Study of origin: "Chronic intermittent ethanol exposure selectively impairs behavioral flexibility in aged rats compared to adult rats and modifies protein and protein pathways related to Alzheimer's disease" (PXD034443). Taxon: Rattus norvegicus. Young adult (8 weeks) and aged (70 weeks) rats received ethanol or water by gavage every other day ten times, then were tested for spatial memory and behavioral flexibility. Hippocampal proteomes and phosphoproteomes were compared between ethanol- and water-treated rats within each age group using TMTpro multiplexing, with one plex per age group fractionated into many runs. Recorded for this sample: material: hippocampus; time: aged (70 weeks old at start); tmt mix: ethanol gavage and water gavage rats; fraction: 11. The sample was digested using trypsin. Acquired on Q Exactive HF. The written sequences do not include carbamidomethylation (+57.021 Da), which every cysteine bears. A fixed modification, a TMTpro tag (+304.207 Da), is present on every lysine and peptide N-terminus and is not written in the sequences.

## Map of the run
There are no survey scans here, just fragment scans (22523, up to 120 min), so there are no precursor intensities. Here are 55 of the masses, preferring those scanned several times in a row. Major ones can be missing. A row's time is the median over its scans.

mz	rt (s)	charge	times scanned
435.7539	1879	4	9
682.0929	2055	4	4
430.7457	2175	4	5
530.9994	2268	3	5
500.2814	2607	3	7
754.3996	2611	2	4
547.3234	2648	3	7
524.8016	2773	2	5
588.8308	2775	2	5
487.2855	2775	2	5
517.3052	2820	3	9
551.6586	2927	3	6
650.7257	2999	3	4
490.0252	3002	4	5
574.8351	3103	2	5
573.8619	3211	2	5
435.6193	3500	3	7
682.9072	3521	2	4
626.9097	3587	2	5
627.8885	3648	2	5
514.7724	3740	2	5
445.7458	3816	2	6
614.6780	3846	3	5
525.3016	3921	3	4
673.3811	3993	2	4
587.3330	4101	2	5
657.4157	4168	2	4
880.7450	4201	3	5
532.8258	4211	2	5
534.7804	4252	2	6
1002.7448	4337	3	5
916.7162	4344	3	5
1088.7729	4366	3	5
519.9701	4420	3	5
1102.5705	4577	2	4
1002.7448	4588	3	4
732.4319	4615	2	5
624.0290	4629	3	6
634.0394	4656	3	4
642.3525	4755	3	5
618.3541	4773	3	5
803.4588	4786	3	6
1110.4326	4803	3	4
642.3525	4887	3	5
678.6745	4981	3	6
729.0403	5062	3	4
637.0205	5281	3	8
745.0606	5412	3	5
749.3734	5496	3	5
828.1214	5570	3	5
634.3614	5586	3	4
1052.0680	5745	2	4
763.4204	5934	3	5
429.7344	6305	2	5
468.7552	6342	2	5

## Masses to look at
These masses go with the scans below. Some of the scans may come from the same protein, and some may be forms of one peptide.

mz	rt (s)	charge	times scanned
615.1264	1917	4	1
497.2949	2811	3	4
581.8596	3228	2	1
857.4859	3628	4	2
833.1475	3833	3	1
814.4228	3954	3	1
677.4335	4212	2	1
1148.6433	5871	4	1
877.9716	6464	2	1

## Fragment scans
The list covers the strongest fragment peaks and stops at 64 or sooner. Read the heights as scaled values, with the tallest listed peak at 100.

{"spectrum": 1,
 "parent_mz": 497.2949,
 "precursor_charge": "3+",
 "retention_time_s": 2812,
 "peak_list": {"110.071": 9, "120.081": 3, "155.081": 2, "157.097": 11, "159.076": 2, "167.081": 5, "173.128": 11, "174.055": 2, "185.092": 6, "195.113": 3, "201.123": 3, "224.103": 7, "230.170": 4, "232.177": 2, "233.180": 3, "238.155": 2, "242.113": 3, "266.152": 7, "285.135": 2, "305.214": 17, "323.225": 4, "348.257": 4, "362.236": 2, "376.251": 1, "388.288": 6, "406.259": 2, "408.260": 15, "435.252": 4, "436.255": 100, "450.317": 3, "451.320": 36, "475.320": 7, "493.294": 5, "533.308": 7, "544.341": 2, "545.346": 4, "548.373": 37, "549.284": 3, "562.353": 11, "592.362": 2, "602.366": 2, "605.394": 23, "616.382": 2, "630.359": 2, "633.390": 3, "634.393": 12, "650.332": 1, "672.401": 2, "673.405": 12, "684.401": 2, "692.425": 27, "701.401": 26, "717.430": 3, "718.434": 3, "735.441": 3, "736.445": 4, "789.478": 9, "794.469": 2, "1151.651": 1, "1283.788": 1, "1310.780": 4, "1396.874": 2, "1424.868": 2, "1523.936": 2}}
Best hit: MPPAPSGPK (very strong)
What each peak is: 155.081 (internal GP), 157.097 (internal PS-CO), 167.081 (internal PS-H2O), 185.092 (internal PS), 195.113 (internal PP), 224.103 (internal PSG-H2O), 242.113 (internal PSG), 266.152 (internal PPA), 305.214 (whole tag), 408.260 (a1), 436.255 (b1), 451.320 (y1), 533.308 (b2), 548.373 (y2), 602.366 (a3), 605.394 (y3), 630.359 (b3), 673.405 (a4), 692.425 (y4), 701.401 (b4), 789.478 (y5)

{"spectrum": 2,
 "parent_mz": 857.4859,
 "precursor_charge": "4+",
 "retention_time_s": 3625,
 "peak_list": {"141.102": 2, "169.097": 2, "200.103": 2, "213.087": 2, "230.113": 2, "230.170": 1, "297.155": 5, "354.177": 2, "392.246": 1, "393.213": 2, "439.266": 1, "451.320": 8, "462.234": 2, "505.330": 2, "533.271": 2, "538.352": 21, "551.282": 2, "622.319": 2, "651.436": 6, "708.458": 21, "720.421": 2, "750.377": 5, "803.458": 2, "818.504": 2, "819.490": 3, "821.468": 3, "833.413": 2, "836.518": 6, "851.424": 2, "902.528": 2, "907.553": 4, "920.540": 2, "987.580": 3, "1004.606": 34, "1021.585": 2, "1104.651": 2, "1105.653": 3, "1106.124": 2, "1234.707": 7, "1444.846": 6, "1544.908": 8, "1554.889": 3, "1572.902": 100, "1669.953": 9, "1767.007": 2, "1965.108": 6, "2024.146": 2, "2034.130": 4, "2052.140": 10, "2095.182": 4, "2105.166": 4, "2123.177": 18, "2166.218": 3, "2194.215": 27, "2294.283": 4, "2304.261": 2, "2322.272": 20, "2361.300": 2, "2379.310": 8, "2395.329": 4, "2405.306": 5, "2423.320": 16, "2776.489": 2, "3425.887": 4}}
Best hit: SISQTVTGRPLQPPPTSAAQTPAQGLSK (very strong)
What each peak is: 141.102 (internal PA-CO), 169.097 (internal PA), 200.103 (internal AQ), 230.113 (internal QT), 297.155 (internal PAQ), 354.177 (internal PAQG), 392.246 (b1), 393.213 (internal PPPT), 451.320 (y1), 505.330 (b2), 538.352 (y2), 551.282 (internal PPPTSA), 651.436 (y3), 708.458 (y4), 720.421 (b4), 803.458 (b5-H2O), 818.504 (y5-H2O), 819.490 (y5-NH3), 821.468 (b5), 836.518 (y5), 902.528 (b6-H2O), 907.553 (y6), 920.540 (b6), 987.580 (y7-NH3), 1004.606 (y7), 1021.585 (b7), 1105.653 (y8), 1234.707 (b9), 1444.846 (b11), 1544.908 (a12), 1554.889 (b12-H2O), 1572.902 (b12), 1669.953 (b13), 1767.007 (b14), 1965.108 (b16), 2024.146 (a17), 2034.130 (b17-H2O), 2052.140 (b17), 2095.182 (a18), 2105.166 (b18-H2O), 2123.177 (b18), 2166.218 (a19), 2194.215 (b19), 2294.283 (a20), 2304.261 (b20-H2O), 2322.272 (b20), 2395.329 (a21), 2405.306 (b21-H2O), 2423.320 (b21), 2776.489 (b25)

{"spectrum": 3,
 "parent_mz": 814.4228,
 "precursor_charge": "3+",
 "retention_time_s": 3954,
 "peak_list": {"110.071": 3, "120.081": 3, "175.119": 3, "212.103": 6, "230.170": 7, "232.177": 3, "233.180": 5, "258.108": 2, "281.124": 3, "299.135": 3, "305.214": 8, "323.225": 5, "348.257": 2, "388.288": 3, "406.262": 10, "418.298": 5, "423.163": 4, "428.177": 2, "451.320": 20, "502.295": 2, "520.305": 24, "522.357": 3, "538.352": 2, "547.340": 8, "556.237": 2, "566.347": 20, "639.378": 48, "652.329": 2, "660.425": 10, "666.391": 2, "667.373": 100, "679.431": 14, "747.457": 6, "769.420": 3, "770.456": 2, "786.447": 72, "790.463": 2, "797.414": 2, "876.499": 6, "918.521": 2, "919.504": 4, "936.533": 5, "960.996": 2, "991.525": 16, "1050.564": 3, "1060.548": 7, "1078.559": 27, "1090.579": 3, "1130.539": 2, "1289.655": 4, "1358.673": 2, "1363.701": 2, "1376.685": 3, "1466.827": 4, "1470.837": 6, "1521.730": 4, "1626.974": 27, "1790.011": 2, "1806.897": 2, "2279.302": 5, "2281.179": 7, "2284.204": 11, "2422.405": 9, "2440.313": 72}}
Best hit: LELSEDSPNSEQELDK (very strong)
What each peak is: 281.124 (internal SPN-H2O), 299.135 (internal SPN), 305.214 (whole tag), 418.298 (b1), 428.177 (internal PNSE), 451.320 (y1), 547.340 (b2), 556.237 (internal PNSEQ), 566.347 (y2), 660.425 (b3), 679.431 (y3), 747.457 (b4), 790.463 (y4-H2O), 876.499 (b5), 918.521 (y5-H2O), 919.504 (y5-NH3), 936.533 (y5), 991.525 (b6), 1050.564 (a7), 1060.548 (b7-H2O), 1078.559 (b7), 1289.655 (b9), 1358.673 (b10-H2O), 1363.701 (y9), 1376.685 (b10)

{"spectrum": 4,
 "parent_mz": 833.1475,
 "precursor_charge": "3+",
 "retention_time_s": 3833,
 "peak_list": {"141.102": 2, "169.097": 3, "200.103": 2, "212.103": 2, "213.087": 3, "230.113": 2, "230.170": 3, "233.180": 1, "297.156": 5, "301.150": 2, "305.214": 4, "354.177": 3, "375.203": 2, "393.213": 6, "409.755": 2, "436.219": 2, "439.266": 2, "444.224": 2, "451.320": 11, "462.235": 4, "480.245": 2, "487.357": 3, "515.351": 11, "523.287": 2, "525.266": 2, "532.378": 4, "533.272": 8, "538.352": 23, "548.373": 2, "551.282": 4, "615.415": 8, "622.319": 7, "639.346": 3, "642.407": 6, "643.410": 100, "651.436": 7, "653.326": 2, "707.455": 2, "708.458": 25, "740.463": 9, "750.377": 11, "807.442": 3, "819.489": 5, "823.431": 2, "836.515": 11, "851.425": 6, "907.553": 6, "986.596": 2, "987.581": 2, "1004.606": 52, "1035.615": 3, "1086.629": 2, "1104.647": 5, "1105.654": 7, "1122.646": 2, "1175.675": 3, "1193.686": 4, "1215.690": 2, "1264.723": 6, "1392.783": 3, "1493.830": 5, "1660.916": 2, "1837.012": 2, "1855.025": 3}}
Relative to scan 2, the neutral mass is about 929.49 Da lighter. Shared peaks include that scan's y1, y2, y3, y4, y5, y6, y7 and y8. Moved by the same mass: that scan's b11 to 515.351 (b2 here), b12 to 643.410 (b3 here), b13 to 740.463 (b4 here), b16 to 1035.615 (b7 here), b17 to 1122.646 (b8 here).
Best hit: PLQPPPTSAAQTPAQGLSK (very strong)
What each peak is: 141.102 (internal PA-CO), 169.097 (internal PA), 200.103 (internal AQ), 212.103 (internal QT-H2O), 230.113 (internal QT), 297.156 (internal PAQ), 301.150 (internal AQT), 305.214 (whole tag), 354.177 (internal PAQG), 393.213 (internal PPPT), 409.755 (y5-H2O(2+)), 451.320 (y1), 480.245 (internal PPPTS), 487.357 (a2), 515.351 (b2), 525.266 (internal PPTSAA), 538.352 (y2), 551.282 (internal PPPTSA), 615.415 (a3), 643.410 (b3), 651.436 (y3), 708.458 (y4), 740.463 (b4), 836.515 (y5), 907.553 (y6), 986.596 (y7-H2O), 987.581 (y7-NH3), 1004.606 (y7), 1035.615 (b7), 1104.647 (b8-H2O), 1105.654 (y8), 1122.646 (b8), 1175.675 (b9-H2O), 1193.686 (b9), 1264.723 (b10), 1392.783 (b11), 1493.830 (b12), 1660.916 (y14), 1837.012 (y16-H2O), 1855.025 (y16)

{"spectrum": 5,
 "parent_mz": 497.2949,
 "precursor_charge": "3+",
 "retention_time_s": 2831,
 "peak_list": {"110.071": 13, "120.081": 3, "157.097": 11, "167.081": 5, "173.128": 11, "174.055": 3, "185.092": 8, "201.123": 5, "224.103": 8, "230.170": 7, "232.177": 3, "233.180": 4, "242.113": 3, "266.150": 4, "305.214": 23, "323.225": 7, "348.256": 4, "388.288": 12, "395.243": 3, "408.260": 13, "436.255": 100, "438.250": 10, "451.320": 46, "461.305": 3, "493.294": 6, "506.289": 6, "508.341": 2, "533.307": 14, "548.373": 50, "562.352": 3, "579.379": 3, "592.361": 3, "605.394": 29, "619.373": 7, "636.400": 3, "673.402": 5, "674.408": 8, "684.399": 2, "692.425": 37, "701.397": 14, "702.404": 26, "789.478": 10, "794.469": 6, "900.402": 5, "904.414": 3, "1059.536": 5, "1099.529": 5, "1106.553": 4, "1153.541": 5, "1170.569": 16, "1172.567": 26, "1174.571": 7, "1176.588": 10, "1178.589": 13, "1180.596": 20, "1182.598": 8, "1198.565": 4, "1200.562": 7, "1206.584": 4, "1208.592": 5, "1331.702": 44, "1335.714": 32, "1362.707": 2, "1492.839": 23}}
The same precursor as scan 1 and at about the same time. Shared peaks include scan 1's b1, b2, b4, y1, y2, y3, y4 and y5.
Best hit: MPPAPSGPK (very strong)
What each peak is: 157.097 (internal PS-CO), 167.081 (internal PS-H2O), 185.092 (internal PS), 224.103 (internal PSG-H2O), 242.113 (internal PSG), 266.150 (internal PPA), 305.214 (whole tag), 395.243 (y5(2+)), 408.260 (a1), 436.255 (b1), 451.320 (y1), 533.307 (b2), 548.373 (y2), 605.394 (y3), 673.402 (a4), 692.425 (y4), 701.397 (b4), 789.478 (y5)

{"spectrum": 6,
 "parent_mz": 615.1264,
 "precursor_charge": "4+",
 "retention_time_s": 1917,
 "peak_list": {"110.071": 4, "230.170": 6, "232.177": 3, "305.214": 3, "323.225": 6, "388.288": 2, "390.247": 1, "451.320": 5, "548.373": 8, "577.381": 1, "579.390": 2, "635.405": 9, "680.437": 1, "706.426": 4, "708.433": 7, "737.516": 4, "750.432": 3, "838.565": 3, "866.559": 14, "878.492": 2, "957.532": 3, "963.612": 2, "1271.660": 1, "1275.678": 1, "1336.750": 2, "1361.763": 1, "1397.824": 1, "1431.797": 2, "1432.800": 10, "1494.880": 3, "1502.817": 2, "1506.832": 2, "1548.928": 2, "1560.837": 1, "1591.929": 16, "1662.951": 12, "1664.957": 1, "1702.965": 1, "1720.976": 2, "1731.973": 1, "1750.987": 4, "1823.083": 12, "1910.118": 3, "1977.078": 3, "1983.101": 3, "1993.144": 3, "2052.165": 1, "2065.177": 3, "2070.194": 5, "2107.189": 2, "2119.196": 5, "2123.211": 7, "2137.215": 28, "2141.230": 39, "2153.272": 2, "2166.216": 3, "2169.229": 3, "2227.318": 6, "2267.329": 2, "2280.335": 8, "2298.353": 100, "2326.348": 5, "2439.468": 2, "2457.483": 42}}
Best hit: KEPPSKQDSPK (very strong)
What each peak is: 305.214 (whole tag), 451.320 (y1), 548.373 (y2), 635.405 (y3), 737.516 (b1), 750.432 (y4), 838.565 (a2), 866.559 (b2), 878.492 (y5), 963.612 (b3), 1397.824 (y7), 1494.880 (y8), 1591.929 (y9), 1702.965 (y10-H2O), 1720.976 (y10), 1823.083 (b8), 1910.118 (b9), 2457.483 (parent)

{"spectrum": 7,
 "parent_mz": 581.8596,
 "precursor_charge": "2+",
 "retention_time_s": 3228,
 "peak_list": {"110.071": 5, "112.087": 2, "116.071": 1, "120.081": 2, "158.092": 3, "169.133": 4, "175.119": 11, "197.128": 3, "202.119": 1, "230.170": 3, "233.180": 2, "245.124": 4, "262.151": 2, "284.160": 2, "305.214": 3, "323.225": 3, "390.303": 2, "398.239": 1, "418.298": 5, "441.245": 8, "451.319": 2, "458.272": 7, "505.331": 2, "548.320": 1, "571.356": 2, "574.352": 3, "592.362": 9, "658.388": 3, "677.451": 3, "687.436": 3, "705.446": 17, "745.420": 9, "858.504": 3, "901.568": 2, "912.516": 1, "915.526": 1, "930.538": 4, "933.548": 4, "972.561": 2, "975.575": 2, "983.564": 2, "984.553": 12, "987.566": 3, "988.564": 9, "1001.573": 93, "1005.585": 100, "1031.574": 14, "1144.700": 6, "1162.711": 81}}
Best hit: LSSLPVSR (very strong)
What each peak is: 112.087 (immonium R-NH3), 158.092 (y1-NH3), 175.119 (y1), 245.124 (y2-NH3), 262.151 (y2), 305.214 (whole tag), 390.303 (a1), 418.298 (b1), 441.245 (y4-NH3), 458.272 (y4), 505.331 (b2), 571.356 (y5), 574.352 (b3-H2O), 592.362 (b3), 658.388 (y6), 677.451 (a4), 687.436 (b4-H2O), 705.446 (b4), 745.420 (y7), 901.568 (b6), 1162.711 (parent)

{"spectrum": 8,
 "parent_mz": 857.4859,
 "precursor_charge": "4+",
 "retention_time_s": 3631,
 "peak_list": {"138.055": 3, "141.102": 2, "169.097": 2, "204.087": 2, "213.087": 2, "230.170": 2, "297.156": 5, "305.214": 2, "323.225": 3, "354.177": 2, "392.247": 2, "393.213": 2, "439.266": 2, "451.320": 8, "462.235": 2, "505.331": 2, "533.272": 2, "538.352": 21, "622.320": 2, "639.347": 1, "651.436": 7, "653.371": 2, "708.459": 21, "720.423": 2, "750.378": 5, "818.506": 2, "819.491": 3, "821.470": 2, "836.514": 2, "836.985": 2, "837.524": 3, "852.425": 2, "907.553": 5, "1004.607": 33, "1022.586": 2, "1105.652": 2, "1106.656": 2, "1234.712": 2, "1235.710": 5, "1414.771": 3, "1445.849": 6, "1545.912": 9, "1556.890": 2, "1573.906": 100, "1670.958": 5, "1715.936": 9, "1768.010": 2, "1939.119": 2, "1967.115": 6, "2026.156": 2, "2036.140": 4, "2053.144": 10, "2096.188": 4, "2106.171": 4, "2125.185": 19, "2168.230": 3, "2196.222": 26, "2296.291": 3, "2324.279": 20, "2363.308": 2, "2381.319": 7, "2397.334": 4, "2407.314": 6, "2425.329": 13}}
The same precursor as scan 2 and at about the same time. The peaks in common include scan 2's y1, y2, y3, y4, y5, y6, y7 and y8.
Best hit: SISQTVTGRPLQPPPTSAAQTPAQGLSK (very strong)
What each peak is: 297.156 (internal PAQ), 305.214 (whole tag), 354.177 (internal PAQG), 392.247 (b1), 393.213 (internal PPPT), 451.320 (y1), 505.331 (b2), 538.352 (y2), 651.436 (y3), 708.459 (y4), 720.423 (b4), 818.506 (y5-H2O), 819.491 (y5-NH3), 821.470 (b5), 836.514 (y5), 907.553 (y6), 1004.607 (y7), 1105.652 (y8), 1106.656 (y8 iso1), 1234.712 (b9)

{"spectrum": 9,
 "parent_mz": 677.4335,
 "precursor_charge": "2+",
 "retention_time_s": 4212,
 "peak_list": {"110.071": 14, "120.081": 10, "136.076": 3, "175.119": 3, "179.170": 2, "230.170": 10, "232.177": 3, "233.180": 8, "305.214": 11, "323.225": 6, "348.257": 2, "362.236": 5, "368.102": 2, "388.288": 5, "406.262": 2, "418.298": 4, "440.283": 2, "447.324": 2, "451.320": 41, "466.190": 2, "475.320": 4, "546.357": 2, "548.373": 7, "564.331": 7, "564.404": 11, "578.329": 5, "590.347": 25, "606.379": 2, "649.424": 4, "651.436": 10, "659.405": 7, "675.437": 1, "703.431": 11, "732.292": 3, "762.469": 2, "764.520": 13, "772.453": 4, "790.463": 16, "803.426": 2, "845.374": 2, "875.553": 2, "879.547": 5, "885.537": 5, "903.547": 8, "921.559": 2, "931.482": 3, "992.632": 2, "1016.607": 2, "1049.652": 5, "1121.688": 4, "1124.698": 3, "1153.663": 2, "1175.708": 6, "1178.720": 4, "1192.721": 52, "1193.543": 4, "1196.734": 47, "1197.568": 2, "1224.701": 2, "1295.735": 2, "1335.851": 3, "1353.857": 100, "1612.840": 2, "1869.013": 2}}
Best hit: GLDLSIK (very strong)
What each peak is: 305.214 (whole tag), 362.236 (b1), 447.324 (a2), 451.320 (y1), 475.320 (b2), 564.404 (y2), 590.347 (b3), 651.436 (y3), 675.437 (a4), 703.431 (b4), 762.469 (a5), 764.520 (y4), 772.453 (b5-H2O), 790.463 (b5), 875.553 (a6), 879.547 (y5), 885.537 (b6-H2O), 903.547 (b6), 992.632 (y6), 1353.857 (parent)

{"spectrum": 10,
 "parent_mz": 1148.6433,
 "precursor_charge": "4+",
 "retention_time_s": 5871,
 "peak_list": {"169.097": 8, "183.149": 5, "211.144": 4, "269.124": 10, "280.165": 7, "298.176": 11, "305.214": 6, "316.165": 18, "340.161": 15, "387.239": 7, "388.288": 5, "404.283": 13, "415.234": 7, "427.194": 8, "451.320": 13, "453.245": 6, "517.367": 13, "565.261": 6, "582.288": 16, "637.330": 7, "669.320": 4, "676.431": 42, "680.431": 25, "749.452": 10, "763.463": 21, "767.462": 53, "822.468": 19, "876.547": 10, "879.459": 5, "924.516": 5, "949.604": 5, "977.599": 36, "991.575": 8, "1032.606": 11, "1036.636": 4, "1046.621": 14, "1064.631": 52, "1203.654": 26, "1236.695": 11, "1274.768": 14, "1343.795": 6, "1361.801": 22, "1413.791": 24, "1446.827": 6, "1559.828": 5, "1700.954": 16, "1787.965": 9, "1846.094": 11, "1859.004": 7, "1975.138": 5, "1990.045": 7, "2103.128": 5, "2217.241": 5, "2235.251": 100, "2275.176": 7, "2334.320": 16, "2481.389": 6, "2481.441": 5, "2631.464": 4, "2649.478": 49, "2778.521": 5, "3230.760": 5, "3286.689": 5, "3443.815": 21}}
Best hit: VLYSPISPLSPGNALEPAFVPYEKPLPDDISPQK (very strong)
What each peak is: 169.097 (internal PA), 183.149 (internal PI-CO), 211.144 (internal PI), 269.124 (internal PGN), 280.165 (internal SPI-H2O), 298.176 (internal SPI), 305.214 (whole tag), 316.165 (internal PAF), 340.161 (internal PGNA), 404.283 (b1), 415.234 (internal PAFV), 451.320 (y1), 453.245 (internal PGNAL), 517.367 (b2), 582.288 (internal PGNALE), 676.431 (y3), 680.431 (b3), 749.452 (b4-H2O), 763.463 (y4), 767.462 (b4), 822.468 (internal PYEK), 876.547 (y5), 949.604 (a6), 977.599 (b6), 991.575 (y6), 1032.606 (internal PYEKPL), 1036.636 (a7), 1046.621 (b7-H2O), 1064.631 (b7), 1203.654 (y8), 1274.768 (b9), 1343.795 (b10-H2O), 1361.801 (b10), 1413.791 (y10), 1700.954 (b14), 1846.094 (y11), 1975.138 (y12), 2217.241 (y14-H2O), 2235.251 (y14), 2334.320 (y15), 2481.389 (y16), 2631.464 (y18-H2O), 2649.478 (y18), 2778.521 (y19), 3230.760 (y24)

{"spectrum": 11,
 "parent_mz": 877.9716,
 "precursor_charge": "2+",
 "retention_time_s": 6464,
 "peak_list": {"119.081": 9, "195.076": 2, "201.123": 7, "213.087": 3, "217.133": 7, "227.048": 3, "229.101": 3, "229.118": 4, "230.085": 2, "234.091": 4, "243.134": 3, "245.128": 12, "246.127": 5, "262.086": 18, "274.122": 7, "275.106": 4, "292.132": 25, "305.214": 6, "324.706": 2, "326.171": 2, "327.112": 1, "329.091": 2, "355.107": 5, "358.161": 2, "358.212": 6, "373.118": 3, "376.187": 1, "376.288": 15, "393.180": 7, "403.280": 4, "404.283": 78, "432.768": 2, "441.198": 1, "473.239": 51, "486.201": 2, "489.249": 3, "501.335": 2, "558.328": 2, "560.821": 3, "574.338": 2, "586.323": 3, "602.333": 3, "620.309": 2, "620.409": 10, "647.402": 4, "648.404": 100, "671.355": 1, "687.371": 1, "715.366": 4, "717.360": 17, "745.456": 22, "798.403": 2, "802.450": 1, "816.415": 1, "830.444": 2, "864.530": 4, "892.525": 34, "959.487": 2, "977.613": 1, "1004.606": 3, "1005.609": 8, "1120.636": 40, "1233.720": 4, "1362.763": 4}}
Best hit: VPFPFLDIETCI (very strong)
What each peak is: 201.123 (internal LD-CO), 217.133 (internal PF-CO), 229.118 (internal LD), 234.091 (internal TC-CO), 243.134 (internal IE), 245.128 (internal PF), 262.086 (internal TC), 274.122 (y2-H2O), 292.132 (y2), 305.214 (whole tag), 358.161 (internal DIE), 358.212 (internal PFL), 376.187 (internal FLD), 376.288 (a1), 393.180 (y3), 404.283 (b1), 473.239 (internal PFLD), 489.249 (internal PFPF), 501.335 (b2), 586.323 (internal PFLDI), 602.333 (internal PFPFL), 620.409 (a3), 648.404 (b3), 715.366 (internal PFLDIE), 717.360 (internal PFPFLD), 745.456 (b4), 864.530 (a5), 892.525 (b5), 977.613 (a6), 1005.609 (b6), 1120.636 (b7), 1233.720 (b8), 1362.763 (b9)

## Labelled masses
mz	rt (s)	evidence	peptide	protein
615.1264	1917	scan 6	KEPPSKQDSPK	Pclo
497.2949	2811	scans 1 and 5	MPPAPSGPK	Pclo
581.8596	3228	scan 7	LSSLPVSR	Etl4
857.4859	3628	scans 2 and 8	SISQTVTGRPLQPPPTSAAQTPAQGLSK	Pclo
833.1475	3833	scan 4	PLQPPPTSAAQTPAQGLSK	Pclo
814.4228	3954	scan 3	LELSEDSPNSEQELDK	Etl4
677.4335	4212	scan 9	GLDLSIK	Pclo
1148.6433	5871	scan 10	VLYSPISPLSPGNALEPAFVPYEKPLPDDISPQK	Pclo
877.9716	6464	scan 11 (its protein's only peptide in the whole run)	VPFPFLDIETCI	Amino acid transporter (Q91ZA9) (rests on one peptide)

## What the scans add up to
- Scans 1, 2, 4, 5, 6, 8, 9 and 10: 6 peptides of Protein piccolo (Pclo, Q9JKS6). These scans cover residues 493-520, 620-630, 1076-1084, 3568-3601 and 4246-4252 of its 5085 residues.
- Scans 3 and 7: 2 peptides of Enhancer trap locus 4 (Etl4, A0A8I6GEH8). These scans cover residues 403-410 and 1079-1094 of its 1992 residues.